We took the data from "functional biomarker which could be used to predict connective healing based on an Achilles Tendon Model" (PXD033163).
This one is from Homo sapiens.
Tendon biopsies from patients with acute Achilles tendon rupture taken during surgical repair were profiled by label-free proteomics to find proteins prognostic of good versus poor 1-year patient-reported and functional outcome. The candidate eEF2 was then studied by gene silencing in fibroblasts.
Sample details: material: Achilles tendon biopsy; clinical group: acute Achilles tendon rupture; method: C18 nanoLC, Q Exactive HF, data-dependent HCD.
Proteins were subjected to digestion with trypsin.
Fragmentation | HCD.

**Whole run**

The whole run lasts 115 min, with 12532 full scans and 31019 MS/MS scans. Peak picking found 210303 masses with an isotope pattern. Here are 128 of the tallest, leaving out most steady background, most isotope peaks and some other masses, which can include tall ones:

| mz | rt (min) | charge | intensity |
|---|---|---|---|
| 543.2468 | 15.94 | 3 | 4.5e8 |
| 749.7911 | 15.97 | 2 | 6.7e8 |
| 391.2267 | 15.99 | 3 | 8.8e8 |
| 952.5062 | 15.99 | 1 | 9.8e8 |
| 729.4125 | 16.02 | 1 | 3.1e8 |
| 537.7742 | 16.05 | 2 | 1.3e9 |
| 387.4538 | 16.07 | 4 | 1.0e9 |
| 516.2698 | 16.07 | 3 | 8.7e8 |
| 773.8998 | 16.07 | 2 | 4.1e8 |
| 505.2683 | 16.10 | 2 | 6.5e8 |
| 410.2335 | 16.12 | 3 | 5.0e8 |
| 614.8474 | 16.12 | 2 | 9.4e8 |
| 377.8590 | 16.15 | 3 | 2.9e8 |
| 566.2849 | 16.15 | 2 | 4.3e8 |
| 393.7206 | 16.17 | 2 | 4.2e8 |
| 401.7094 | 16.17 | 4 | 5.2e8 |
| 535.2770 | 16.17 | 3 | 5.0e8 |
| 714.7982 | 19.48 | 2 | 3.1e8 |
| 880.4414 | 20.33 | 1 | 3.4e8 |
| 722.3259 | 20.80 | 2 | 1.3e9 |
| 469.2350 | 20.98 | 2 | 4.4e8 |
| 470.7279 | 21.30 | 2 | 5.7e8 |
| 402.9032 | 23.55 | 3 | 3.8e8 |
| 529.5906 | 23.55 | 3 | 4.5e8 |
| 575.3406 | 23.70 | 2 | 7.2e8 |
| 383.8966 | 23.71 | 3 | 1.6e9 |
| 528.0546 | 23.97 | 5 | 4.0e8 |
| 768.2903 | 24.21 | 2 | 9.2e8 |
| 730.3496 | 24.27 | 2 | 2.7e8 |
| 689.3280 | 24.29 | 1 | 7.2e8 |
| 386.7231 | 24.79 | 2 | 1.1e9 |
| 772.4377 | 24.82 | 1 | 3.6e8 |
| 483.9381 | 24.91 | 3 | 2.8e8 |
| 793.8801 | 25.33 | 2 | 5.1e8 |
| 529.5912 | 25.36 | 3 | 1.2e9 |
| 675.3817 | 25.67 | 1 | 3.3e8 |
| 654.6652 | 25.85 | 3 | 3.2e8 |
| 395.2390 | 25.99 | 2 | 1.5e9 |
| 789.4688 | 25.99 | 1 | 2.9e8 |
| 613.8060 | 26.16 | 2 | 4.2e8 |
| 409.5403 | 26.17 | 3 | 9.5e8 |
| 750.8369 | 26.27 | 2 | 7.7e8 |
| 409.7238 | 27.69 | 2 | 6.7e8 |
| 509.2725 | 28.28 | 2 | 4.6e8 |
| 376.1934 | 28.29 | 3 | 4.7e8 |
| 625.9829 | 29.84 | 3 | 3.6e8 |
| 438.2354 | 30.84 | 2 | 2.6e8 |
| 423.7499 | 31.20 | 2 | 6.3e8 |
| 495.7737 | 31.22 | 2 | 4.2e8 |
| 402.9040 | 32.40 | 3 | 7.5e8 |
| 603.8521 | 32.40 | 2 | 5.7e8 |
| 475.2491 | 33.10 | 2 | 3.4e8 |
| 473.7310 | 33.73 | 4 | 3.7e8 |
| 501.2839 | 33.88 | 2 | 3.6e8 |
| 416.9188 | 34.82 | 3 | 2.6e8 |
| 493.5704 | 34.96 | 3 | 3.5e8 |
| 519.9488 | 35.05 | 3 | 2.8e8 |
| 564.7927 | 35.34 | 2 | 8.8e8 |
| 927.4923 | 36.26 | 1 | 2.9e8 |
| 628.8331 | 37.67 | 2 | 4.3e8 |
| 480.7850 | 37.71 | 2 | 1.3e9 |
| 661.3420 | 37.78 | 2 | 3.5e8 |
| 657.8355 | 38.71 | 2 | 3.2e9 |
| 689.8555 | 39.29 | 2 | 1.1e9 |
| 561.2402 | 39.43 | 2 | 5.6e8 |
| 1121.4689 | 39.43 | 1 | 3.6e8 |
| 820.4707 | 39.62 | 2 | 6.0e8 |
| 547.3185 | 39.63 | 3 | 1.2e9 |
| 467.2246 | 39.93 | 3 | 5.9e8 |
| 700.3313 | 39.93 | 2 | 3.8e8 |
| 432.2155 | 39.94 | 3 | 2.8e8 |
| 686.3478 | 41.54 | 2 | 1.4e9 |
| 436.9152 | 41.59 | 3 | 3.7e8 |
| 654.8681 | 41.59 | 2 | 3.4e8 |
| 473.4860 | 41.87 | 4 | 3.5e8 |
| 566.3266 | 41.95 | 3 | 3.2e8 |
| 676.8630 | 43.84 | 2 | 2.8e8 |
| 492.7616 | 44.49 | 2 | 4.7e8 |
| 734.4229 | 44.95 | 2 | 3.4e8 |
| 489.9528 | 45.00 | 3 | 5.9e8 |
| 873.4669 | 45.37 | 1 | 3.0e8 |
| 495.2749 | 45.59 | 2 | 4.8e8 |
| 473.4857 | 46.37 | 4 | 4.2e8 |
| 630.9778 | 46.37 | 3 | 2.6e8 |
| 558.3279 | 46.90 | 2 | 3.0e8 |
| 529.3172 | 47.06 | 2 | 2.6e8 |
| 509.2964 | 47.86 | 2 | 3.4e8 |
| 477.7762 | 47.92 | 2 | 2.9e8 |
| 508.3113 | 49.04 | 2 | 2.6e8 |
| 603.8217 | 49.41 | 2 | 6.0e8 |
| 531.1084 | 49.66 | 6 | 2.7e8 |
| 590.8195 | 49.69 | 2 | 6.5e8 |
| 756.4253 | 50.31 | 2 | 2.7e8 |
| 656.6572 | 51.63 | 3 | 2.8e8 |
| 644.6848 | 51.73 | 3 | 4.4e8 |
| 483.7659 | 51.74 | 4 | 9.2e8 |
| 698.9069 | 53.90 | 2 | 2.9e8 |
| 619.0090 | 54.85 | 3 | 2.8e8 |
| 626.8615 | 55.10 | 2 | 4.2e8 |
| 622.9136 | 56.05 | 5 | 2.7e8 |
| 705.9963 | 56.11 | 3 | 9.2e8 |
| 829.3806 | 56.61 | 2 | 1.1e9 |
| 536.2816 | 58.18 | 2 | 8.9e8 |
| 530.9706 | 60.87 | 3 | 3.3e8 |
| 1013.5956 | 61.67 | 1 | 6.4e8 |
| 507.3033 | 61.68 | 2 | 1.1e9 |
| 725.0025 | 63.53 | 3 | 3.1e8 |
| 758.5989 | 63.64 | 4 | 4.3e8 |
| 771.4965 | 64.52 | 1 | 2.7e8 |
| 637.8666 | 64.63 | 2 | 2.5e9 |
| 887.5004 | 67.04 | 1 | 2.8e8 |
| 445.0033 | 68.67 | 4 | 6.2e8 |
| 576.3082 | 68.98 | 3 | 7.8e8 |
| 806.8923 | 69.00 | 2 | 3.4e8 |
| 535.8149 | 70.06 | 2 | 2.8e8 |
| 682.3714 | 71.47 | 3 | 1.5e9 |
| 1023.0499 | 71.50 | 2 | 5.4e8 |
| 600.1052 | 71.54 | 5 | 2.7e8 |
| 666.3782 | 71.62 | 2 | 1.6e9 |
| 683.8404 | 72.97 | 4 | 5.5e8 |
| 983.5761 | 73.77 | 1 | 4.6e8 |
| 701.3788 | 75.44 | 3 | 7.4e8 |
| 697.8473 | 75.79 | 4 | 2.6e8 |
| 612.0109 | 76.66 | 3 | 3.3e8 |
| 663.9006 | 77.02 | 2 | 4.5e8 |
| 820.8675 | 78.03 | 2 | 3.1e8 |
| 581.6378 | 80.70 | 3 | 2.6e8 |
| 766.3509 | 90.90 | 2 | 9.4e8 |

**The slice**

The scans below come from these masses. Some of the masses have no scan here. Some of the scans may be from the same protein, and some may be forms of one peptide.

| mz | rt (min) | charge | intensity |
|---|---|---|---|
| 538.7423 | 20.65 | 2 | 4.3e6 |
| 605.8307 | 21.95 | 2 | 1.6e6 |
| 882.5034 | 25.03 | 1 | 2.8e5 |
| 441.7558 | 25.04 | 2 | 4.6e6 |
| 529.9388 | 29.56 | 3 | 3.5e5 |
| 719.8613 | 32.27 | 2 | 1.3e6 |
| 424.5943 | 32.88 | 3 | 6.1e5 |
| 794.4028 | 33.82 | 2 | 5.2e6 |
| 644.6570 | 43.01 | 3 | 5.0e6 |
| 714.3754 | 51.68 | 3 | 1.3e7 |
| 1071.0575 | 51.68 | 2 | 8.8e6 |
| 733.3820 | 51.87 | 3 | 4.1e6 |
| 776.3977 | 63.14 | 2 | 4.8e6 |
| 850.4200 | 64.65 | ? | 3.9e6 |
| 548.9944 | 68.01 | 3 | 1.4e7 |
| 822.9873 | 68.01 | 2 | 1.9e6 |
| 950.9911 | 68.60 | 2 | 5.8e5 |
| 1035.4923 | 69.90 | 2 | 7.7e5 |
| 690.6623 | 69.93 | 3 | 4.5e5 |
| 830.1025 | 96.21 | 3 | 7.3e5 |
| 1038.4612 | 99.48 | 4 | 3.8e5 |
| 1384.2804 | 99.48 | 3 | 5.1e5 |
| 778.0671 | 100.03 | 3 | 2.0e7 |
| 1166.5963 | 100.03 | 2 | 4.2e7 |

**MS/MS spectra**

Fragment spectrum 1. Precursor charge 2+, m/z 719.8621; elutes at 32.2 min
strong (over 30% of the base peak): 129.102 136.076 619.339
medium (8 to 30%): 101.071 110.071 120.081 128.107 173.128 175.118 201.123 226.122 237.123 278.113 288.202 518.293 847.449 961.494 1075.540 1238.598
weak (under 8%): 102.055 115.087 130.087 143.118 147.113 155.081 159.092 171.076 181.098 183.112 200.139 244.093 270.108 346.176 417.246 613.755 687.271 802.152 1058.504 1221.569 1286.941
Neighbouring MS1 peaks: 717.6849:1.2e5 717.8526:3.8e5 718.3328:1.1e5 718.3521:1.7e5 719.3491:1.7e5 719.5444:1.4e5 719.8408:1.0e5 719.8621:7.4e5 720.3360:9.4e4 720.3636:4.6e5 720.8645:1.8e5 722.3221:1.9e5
Peak labels:
ion	m/z
y1 +R	175.118
y2 +I	288.202
y3 +E	417.246
y4 +T	518.293
y5 +T	619.339
y7 +EV	847.449
y8 +N	961.494
y9 +N	1075.540
y10 +Y	1238.598
b2 +VT	201.123
y9-NH3	1058.504
y10-NH3	1221.569
b2-H2O	183.112
b3-H2O	346.176
a2	173.128
internal NE	244.093
internal YN	278.113
imm E	102.055
imm Y	136.076
Top hit: VTYNNEVTTEIR, firm
From: Collagen alpha-3(VI) chain (COL6A3, P12111)

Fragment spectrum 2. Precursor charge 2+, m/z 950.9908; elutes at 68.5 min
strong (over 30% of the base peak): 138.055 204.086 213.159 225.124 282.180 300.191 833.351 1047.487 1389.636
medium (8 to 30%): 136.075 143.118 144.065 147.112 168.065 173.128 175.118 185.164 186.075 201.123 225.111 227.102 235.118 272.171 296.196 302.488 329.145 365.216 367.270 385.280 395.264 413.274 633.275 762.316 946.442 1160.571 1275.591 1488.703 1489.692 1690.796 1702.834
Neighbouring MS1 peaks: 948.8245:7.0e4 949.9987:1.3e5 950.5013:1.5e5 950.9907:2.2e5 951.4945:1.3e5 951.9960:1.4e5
Peak labels:
ion	m/z
y1 +R	175.118
y2 +P	272.171
y5 +SNC[Carbamidomethyl]	633.275
y6 +E	762.316
y7 +A	833.351
y8 +I	946.442
y9 +T	1047.487
y10 +L	1160.571
y11 +D	1275.591
y12 +N	1389.636
y13 +V	1488.703
b2 +VL	213.159
b3 +S	300.191
b4 +I	413.274
b3-H2O	282.180
b4-H2O	395.264
a2	185.164
a4	385.280
internal LS-CO	173.128
internal LS	201.123
internal VND	329.145
Top hit: VLSIVNDLTIAESNC[Carbamidomethyl]PR, firm
From: Collagen alpha-3(VI) chain (COL6A3, P12111)

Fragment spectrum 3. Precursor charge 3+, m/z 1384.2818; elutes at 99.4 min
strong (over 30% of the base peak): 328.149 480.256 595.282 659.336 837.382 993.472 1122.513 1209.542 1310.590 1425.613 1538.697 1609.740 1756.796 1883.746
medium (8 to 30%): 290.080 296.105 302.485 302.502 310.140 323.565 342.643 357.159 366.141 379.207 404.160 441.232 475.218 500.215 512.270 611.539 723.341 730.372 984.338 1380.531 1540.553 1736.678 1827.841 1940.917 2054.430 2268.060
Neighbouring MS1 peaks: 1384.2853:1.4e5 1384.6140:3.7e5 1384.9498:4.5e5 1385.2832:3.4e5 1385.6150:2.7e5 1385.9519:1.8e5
Peak labels:
ion	m/z
y3 +FGR	379.207
y4 +T	480.256
y5 +D	595.282
y6 +Q	723.341
y7 +N	837.382
y9 +GV	993.472
y10 +E	1122.513
y11 +S	1209.542
y12 +T	1310.590
y13 +D	1425.613
y14 +L	1538.697
y15 +A	1609.740
y16 +F	1756.796
y17 +A	1827.841
y18 +L	1940.917
y21 +PTE	2268.060
b3 +DKC[Carbamidomethyl]	404.160
b7	984.338
b11	1380.531
b12 +C[Carbamidomethyl]	1540.553
b14 +PV	1736.678
b15 +F	1883.746
internal EC[Carbamidomethyl]	290.080
internal PTE-H2O	310.140
internal PTE	328.149
internal C[Carbamidomethyl]PV	357.159
internal PTEL	441.232
internal FPTE	475.218
internal PLEC[Carbamidomethyl]	500.215
internal PTELA	512.270
internal PTELAF	659.336
Top hit: DKC[Carbamidomethyl]PC[Carbamidomethyl]C[Carbamidomethyl]YGPLEC[Carbamidomethyl]PVFPTELAFALDTSEGVNQDTFGR, firm
From: Collagen alpha-3(VI) chain (COL6A3, P12111)

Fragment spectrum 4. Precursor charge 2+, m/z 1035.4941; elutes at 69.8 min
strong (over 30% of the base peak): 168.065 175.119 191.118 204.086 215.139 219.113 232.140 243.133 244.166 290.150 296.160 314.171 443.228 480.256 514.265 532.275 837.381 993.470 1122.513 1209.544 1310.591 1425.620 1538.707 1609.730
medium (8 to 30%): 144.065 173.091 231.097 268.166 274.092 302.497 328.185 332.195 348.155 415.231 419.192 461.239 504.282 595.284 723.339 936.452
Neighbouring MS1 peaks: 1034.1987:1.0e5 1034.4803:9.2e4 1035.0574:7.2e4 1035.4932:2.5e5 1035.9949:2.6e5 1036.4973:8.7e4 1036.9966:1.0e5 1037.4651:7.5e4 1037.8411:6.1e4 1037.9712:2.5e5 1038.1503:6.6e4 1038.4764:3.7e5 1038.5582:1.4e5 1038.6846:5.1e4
Compared with scan 3, this peptide measures about 2080.85 Da lighter. Recurring here: that scan's y7, y9, y10, y11, y12, y13, y14 and y15.
Peak labels:
ion	m/z
y1 +R	175.119
y2 +G	232.140
y4 +TF	480.256
y5 +D	595.284
y6 +Q	723.339
y7 +N	837.381
y8 +V	936.452
y9 +G	993.470
y10 +E	1122.513
y11 +S	1209.544
y12 +T	1310.591
y13 +D	1425.620
y14 +L	1538.707
y15 +A	1609.730
b2 +EL	243.133
b3 +A	314.171
b4 +F	461.239
b5 +A	532.275
b3-H2O	296.160
b4-H2O	443.228
b5-H2O	514.265
a2	215.139
a5	504.282
internal AF-CO	191.118
internal AF	219.113
internal AFA	290.150
internal LAF	332.195
Top hit: ELAFALDTSEGVNQDTFGR, firm
From: Collagen alpha-3(VI) chain (COL6A3, P12111)

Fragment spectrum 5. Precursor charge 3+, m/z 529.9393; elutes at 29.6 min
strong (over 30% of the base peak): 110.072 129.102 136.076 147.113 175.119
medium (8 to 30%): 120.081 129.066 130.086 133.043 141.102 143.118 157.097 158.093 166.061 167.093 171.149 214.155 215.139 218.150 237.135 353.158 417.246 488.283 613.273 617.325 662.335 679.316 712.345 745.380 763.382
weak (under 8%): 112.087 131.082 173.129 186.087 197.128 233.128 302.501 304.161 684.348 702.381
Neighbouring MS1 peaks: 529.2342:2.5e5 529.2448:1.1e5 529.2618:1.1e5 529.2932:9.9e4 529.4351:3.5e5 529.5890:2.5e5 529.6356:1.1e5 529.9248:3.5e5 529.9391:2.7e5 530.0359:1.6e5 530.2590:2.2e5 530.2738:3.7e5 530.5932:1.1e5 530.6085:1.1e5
Peak labels:
ion	m/z
y1 +K	147.113
y5	662.335
y6 +T	763.382
b3 +SQH	353.158
b5 +PY	613.273
b6 +V	712.345
y1-H2O	129.102
y1-NH3	130.086
y6-H2O	745.380
a6	684.348
imm H	110.072
imm Y	136.076
Top hit: SQHPYVLTE[Carbamidomethyl]DTLK, tentative; else SQHPYVLTED[Carbamidomethyl]TLK, speculative
The doubt is over which residue is modified.
From: Collagen alpha-3(VI) chain (COL6A3, P12111), if the peptide is right

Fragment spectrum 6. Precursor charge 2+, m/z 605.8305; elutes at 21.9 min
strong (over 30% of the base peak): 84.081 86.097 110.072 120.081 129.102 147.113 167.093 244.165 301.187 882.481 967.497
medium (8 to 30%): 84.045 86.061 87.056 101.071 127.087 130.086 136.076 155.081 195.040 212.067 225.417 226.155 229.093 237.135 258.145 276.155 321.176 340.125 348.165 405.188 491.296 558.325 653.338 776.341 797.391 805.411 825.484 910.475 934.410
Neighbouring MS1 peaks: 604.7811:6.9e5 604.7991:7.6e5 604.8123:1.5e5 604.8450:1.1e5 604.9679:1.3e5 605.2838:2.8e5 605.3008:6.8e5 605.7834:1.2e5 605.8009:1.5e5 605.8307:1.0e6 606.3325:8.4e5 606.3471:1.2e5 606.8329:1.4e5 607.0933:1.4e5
Peak labels:
ion	m/z
y1 +K	147.113
y2 +P	244.165
y3 +G	301.187
y6 +GSI	558.325
y9 +GPI	825.484
y10++ +R	491.296
b6	653.338
b8 +GS	797.391
b9 +I	910.475
b10 +G	967.497
y1-H2O	129.102
y1-NH3	130.086
y2-H2O	226.155
b2-H2O	212.067
a1	87.056
a9	882.481
internal GP-CO	127.087
internal GP	155.081
internal IGS	258.145
imm K-NH3	84.081
imm L/I	86.097
Top hit: [Carbamidomethyl]-GDRGPIGSIGPK, tentative; else GD[Carbamidomethyl]RGPIGSIGPK, speculative
The doubt is over which residue is modified.
From: Collagen alpha-3(VI) chain (COL6A3, P12111), if the peptide is right

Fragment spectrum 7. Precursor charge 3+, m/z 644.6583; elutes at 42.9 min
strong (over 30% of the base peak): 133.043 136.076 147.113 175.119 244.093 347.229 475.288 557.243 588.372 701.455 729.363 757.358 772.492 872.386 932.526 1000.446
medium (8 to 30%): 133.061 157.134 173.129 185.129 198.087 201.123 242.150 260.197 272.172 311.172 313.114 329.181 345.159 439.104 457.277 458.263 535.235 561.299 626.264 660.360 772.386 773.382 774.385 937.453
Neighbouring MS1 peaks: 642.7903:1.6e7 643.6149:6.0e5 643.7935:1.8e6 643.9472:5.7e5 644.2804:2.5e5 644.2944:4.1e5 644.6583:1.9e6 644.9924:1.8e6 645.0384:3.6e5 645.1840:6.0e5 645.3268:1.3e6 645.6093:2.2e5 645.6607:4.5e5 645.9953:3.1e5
Peak labels:
ion	m/z
y1 +K	147.113
y2 +I	260.197
y3 +S	347.229
y4 +Q	475.288
y5 +I	588.372
y6 +L	701.455
y7 +A	772.492
y8 +C[Carbamidomethyl]	932.526
y14++	774.385
b5	557.243
b7 +SI	757.358
b8 +D	872.386
b9 +Q	1000.446
y4-H2O	457.277
y4-NH3	458.263
b6-H2O	626.264
a7	729.363
internal AL-CO	157.134
internal SI-CO	173.129
internal AL	185.129
internal SI	201.123
internal IQ	242.150
internal DQ	244.093
internal IQS-H2O	311.172
internal IQS	329.181
internal C[Carbamidomethyl]AL	345.159
imm C(cam)	133.043
Top hit: [Carbamidomethyl]-GNRGDSIDQC[Carbamidomethyl]ALIQSIK, tentative; else GNRGD[Carbamidomethyl]SIDQC[Carbamidomethyl]ALIQSIK, speculative
The doubt is over which residue is modified.
From: Collagen alpha-3(VI) chain (COL6A3, P12111), if the peptide is right

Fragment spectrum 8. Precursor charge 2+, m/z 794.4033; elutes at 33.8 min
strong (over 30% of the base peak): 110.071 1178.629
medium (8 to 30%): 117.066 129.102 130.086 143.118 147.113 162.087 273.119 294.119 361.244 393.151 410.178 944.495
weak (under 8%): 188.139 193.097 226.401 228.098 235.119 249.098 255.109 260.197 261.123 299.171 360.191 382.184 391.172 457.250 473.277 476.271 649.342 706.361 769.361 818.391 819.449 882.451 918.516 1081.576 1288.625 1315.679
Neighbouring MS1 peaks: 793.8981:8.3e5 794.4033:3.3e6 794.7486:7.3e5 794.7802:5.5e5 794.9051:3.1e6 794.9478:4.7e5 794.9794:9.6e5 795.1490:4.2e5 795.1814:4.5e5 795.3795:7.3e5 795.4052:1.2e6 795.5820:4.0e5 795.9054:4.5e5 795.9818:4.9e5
Peak labels:
ion	m/z
y1 +K	147.113
y2 +L	260.197
y3 +T	361.244
y4 +D	476.271
y6 +TE	706.361
y7 +L	819.449
y8 +V	918.516
y9 +Y	1081.576
y10 +P	1178.629
y11 +H	1315.679
b2 +[Carbamidomethyl]-SQ	273.119
b3 +H	410.178
b6 +PYV	769.361
b7 +L	882.451
y1-H2O	129.102
y1-NH3	130.086
y11-H2O++	649.342
b2-H2O	255.109
b3-NH3	393.151
a1	117.066
a3	382.184
internal HP	235.119
internal PY	261.123
internal PYV	360.191
internal PYVL	473.277
imm H	110.071
Top hit: [Carbamidomethyl]-SQHPYVLTEDTLK, fair
From: Collagen alpha-3(VI) chain (COL6A3, P12111), if the peptide is right

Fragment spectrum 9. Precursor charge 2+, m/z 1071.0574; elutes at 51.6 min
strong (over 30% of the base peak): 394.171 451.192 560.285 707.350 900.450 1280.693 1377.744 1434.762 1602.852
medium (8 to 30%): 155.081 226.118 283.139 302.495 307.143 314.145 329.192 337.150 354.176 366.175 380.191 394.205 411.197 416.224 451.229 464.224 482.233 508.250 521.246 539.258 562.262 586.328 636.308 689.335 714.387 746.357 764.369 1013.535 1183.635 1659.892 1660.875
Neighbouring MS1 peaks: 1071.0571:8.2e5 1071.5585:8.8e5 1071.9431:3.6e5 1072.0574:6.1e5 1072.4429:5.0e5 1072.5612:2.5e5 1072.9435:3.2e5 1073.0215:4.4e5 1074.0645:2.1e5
Peak labels:
ion	m/z
y3 +GPR	329.192
y4 +S	416.224
y6 +GI	586.328
y7 +Q	714.387
y9 +GE	900.450
y10 +I	1013.535
y12 +GL	1183.635
y13 +P	1280.693
y14 +P	1377.744
y15 +G	1434.762
y17 +PA	1602.852
b4	314.145
b5 +P	411.197
b6 +A	482.233
b7 +G	539.258
b8 +P	636.308
b9 +A	707.350
b10 +G	764.369
b5-NH3	394.171
b6-H2O	464.224
b7-H2O	521.246
b9-H2O	689.335
b10-H2O	746.357
internal GP	155.081
internal GPA	226.118
internal QGP	283.139
internal AQGP	354.176
internal PAGPA	394.205
internal PAGPAG	451.229
Top hit: GAQGPAGPAGPPGLIGEQGISGPR, firm
From: Collagen alpha-3(VI) chain (COL6A3, P12111)

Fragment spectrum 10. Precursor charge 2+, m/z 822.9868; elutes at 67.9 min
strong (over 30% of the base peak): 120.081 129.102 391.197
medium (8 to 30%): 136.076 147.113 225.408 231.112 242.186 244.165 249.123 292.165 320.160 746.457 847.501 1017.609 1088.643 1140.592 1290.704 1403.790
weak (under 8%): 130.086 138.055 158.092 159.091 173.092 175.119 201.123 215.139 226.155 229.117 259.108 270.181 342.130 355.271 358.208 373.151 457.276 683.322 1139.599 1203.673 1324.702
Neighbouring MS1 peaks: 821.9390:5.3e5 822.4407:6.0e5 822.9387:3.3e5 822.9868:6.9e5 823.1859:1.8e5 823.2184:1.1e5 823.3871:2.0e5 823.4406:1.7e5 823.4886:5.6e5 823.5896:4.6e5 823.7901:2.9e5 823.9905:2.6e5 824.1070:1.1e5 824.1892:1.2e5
Peak labels:
ion	m/z
y1 +R	175.119
y6	746.457
y7 +T	847.501
y9 +GI	1017.609
y10 +A	1088.643
y11 +D	1203.673
y12 +S	1290.704
y13 +L	1403.790
b2 +LK	242.186
b3 +L	355.271
y1-NH3	158.092
imm F	120.081
Top hit: LKLSDAGITPLFLTR, firm
From: Collagen alpha-3(VI) chain (COL6A3, P12111)

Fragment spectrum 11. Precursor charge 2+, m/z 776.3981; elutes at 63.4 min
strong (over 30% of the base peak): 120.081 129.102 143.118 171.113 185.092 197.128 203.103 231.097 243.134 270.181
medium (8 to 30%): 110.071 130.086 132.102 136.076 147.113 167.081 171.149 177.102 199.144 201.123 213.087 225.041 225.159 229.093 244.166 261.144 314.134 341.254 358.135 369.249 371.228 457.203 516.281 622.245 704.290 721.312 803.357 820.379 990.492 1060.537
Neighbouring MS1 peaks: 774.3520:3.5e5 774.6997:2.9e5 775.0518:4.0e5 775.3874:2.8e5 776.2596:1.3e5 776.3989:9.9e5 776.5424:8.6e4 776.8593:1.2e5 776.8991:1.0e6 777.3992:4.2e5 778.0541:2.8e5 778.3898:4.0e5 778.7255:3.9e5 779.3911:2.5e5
Peak labels:
ion	m/z
y1 +I	132.102
y2 +E	261.144
b2 +VA	171.113
b3 +V	270.181
b4 +V	369.249
b9	990.492
y2-H2O	243.134
a2	143.118
a4	341.254
internal NNE	358.135
internal AVVT	371.228
internal NNEV	457.203
imm Y	136.076
Top hit: VAVVTYNNEVTTEI, good
From: Collagen alpha-3(VI) chain (COL6A3, P12111)

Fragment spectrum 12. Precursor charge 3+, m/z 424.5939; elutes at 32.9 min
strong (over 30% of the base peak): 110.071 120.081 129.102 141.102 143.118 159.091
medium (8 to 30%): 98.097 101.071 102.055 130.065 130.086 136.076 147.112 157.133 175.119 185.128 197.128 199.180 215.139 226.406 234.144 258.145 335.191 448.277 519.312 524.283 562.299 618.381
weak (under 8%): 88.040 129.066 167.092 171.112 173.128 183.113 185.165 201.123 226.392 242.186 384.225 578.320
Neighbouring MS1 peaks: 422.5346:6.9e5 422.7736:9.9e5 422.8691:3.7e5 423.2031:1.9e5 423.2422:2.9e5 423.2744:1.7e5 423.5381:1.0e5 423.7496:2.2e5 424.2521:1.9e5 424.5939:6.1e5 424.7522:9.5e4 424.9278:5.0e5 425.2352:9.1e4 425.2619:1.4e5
Peak labels:
ion	m/z
y1 +K	147.112
y2 +S	234.144
y3 +T	335.191
y4 +L	448.277
y5 +A	519.312
y6 +V	618.381
b1 +[Carbamidomethyl]-I	171.112
y1-H2O	129.102
y1-NH3	130.086
b2-H2O++	141.102
a1	143.118
internal AL-CO	157.133
internal AL	185.128
internal LT-H2O	197.128
internal LT	215.139
imm Q	101.071
Top hit: [Carbamidomethyl]-IKNLQVALTSK, tentative
From: Collagen alpha-3(VI) chain (COL6A3, P12111), if the peptide is right

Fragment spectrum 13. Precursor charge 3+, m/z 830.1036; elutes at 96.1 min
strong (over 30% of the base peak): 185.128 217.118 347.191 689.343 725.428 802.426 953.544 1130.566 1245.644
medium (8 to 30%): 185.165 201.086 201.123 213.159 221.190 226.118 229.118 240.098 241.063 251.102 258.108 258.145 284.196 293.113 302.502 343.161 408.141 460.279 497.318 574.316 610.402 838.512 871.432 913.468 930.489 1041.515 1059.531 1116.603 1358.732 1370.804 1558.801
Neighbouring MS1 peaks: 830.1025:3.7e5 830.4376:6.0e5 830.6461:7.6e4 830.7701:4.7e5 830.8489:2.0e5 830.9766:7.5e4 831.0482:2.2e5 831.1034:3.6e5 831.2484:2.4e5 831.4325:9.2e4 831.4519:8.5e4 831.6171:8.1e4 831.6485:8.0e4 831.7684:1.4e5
Peak labels:
ion	m/z
y3 +AEK	347.191
y4 +I	460.279
y5 +N	574.316
y6 +D	689.343
y7 +L	802.426
y8 +Q	930.489
y9 +E	1059.531
y10 +A	1130.566
b4	497.318
b5 +L	610.402
b6 +D	725.428
b7 +L	838.512
b8 +D	953.544
b9 +Y	1116.603
b10 +E	1245.644
b11 +L	1358.732
b13 +AE	1558.801
y2-H2O	258.145
y8-NH3	913.468
y9-H2O	1041.515
internal LA	185.128
internal AE	201.086
internal LD-CO	201.123
internal LD	229.118
internal EQ-H2O	240.098
internal EQ	258.108
internal YE	293.113
internal LDN	343.161
internal DYE	408.141
Top hit: RLNLLDLDYELAEQLDNIAEK, firm
From: Collagen alpha-3(VI) chain (COL6A3, P12111)

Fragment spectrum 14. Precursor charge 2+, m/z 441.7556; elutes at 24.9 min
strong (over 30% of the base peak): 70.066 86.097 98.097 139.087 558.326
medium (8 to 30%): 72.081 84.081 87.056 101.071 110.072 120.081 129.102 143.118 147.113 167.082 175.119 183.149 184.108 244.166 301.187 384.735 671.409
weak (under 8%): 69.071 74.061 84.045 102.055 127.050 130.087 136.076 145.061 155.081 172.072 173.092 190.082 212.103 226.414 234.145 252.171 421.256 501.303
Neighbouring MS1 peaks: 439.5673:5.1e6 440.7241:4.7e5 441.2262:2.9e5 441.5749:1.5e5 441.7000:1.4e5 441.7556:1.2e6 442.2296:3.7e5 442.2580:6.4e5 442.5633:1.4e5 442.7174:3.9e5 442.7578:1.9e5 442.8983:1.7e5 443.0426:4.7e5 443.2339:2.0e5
Peak labels:
ion	m/z
y1 +K	147.113
y2 +P	244.166
y3 +G	301.187
y5 +SI	501.303
y6 +G	558.326
y7 +I	671.409
y8++ +P	384.735
b2 +[Carbamidomethyl]-GP	212.103
y1-H2O	129.102
y1-NH3	130.087
a1	87.056
a2	184.108
internal GS-H2O	127.050
internal GS	145.061
internal GP	155.081
imm P	70.066
imm K-NH3	84.081
imm L/I	86.097
Top hit: [Carbamidomethyl]-GPIGSIGPK, good
From: Collagen alpha-3(VI) chain (COL6A3, P12111)

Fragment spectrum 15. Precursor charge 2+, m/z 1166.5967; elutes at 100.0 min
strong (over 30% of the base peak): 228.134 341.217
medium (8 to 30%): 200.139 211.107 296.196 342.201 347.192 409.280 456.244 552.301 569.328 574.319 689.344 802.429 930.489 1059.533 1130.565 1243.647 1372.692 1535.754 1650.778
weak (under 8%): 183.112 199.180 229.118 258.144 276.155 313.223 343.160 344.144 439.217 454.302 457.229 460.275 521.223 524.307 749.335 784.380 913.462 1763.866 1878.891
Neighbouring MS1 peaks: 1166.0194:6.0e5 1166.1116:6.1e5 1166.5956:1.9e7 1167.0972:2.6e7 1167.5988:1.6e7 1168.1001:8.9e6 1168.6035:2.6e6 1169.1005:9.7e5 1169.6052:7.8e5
Compared with scan 13, the neutral mass is about 156.11 Da lighter. Recurring here: that scan's y3, y4, y5, y6, y7, y8, y9 and y10. Shifted by that mass: that scan's b4 to 341.217 (b3 here), b5 to 454.302 (b4 here), b6 to 569.328 (b5 here).
Peak labels:
ion	m/z
y2 +EK	276.155
y3 +A	347.192
y4 +I	460.275
y5 +N	574.319
y6 +D	689.344
y7 +L	802.429
y8 +Q	930.489
y9 +E	1059.533
y10 +A	1130.565
y11 +L	1243.647
y12 +E	1372.692
y13 +Y	1535.754
y14 +D	1650.778
y15 +L	1763.866
y16 +D	1878.891
b2 +LN	228.134
b3 +L	341.217
b4 +L	454.302
b5 +D	569.328
y2-H2O	258.144
y8-NH3	913.462
b2-NH3	211.107
b5-NH3	552.301
a2	200.139
a3	313.223
internal LD	229.118
internal LLD	342.201
internal LDN	343.160
internal DLD	344.144
internal NLLD	456.244
internal LDLD	457.229
internal LDYE	521.223
Top hit: LNLLDLDYELAEQLDNIAEK, firm
From: Collagen alpha-3(VI) chain (COL6A3, P12111)

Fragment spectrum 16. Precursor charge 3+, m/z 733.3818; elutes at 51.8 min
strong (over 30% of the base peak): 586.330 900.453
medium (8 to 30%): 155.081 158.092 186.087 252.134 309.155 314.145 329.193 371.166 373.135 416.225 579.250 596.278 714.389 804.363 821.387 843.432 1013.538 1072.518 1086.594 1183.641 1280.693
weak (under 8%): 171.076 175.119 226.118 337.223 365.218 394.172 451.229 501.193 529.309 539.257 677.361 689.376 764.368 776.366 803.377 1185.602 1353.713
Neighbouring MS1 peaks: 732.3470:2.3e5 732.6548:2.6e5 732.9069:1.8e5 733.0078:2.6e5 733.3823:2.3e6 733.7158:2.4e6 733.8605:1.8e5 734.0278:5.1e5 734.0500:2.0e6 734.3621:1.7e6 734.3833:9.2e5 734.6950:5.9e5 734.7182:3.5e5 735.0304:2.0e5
Compared with scan 9, this peptide measures about 57.02 Da heavier. Recurring here: scan 9's y3, y4, y6, y7, y9, y10, y12 and y13. Moved by the same mass: scan 9's b4 to 371.166, b6 to 539.257, b7 to 596.278, b9 to 764.368, b10 to 821.387.
Peak labels:
ion	m/z
y1 +R	175.119
y3 +GP	329.193
y4 +S	416.225
y5 +I	529.309
y6 +G	586.330
y7 +Q	714.389
y8 +E	843.432
y9 +G	900.453
y10 +I	1013.538
y12 +GL	1183.641
y13 +P	1280.693
y14++ +P	689.376
b2 +[Carbamidomethyl]-GA	186.087
b3 +Q	314.145
b4 +G	371.166
b6 +PA	539.257
b7 +G	596.278
b9 +PA	764.368
b10 +G	821.387
b13 +PPG	1072.518
b14 +L	1185.602
b7-NH3	579.250
b10-H2O	803.377
b10-NH3	804.363
a2	158.092
internal GP	155.081
internal GPA	226.118
internal GPP	252.134
internal GPPG	309.155
internal PPGL	365.218
internal PAGPAG	451.229
Top hit: [Carbamidomethyl]-GAQGPAGPAGPPGLIGEQGISGPR, fair
From: Collagen alpha-3(VI) chain (COL6A3, P12111), if the peptide is right

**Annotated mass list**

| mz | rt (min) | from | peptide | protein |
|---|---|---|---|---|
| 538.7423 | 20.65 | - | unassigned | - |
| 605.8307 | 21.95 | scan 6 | [Carbamidomethyl]-GDRGPIGSIGPK (uncertain) | COL6A3, if the peptide is right |
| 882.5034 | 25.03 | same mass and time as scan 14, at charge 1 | [Carbamidomethyl]-GPIGSIGPK | COL6A3 |
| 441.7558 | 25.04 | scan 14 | [Carbamidomethyl]-GPIGSIGPK | COL6A3 |
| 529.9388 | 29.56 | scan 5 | SQHPYVLTE[Carbamidomethyl]DTLK (only a guess) | COL6A3, if the peptide is right |
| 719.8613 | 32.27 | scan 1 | VTYNNEVTTEIR | COL6A3 |
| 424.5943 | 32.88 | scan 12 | [Carbamidomethyl]-IKNLQVALTSK (uncertain) | COL6A3, if the peptide is right |
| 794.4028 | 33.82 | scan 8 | [Carbamidomethyl]-SQHPYVLTEDTLK (uncertain) | COL6A3, if the peptide is right |
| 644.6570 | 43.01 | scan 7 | [Carbamidomethyl]-GNRGDSIDQC[Carbamidomethyl]ALIQSIK (uncertain) | COL6A3, if the peptide is right |
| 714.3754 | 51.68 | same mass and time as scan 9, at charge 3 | GAQGPAGPAGPPGLIGEQGISGPR | COL6A3 |
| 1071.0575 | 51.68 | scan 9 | GAQGPAGPAGPPGLIGEQGISGPR | COL6A3 |
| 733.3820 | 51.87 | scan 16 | [Carbamidomethyl]-GAQGPAGPAGPPGLIGEQGISGPR (uncertain) | COL6A3, if the peptide is right |
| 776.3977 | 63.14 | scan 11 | VAVVTYNNEVTTEI | COL6A3 |
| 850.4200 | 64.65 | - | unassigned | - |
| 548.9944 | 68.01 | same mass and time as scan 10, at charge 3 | LKLSDAGITPLFLTR | COL6A3 |
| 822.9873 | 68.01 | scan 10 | LKLSDAGITPLFLTR | COL6A3 |
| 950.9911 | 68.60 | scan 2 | VLSIVNDLTIAESNC[Carbamidomethyl]PR | COL6A3 |
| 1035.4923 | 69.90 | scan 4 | ELAFALDTSEGVNQDTFGR | COL6A3 |
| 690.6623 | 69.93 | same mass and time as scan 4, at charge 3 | ELAFALDTSEGVNQDTFGR | COL6A3 |
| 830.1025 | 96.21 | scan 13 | RLNLLDLDYELAEQLDNIAEK | COL6A3 |
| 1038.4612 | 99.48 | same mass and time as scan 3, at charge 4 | DKC[Carbamidomethyl]PC[Carbamidomethyl]C[Carbamidomethyl]YGPLEC[Carbamidomethyl]PVFPTELAFALDTSEGVNQDTFGR | COL6A3 |
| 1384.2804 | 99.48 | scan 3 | DKC[Carbamidomethyl]PC[Carbamidomethyl]C[Carbamidomethyl]YGPLEC[Carbamidomethyl]PVFPTELAFALDTSEGVNQDTFGR | COL6A3 |
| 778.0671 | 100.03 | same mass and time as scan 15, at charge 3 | LNLLDLDYELAEQLDNIAEK | COL6A3 |
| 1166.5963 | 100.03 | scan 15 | LNLLDLDYELAEQLDNIAEK | COL6A3 |

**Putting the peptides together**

- Scans 1, 2, 3, 4, 9, 10, 11, 13, 14 and 15: 10 peptides of Collagen alpha-3(VI) chain (COL6A3, P12111). These scans cover residues 2007-2027, 2044-2052, 2228-2251, 2385-2420, 2425-2441, 2445-2459 and 2531-2545 of its 3177 residues. Scans 5, 6, 7, 8, 12 and 16 may belong here too.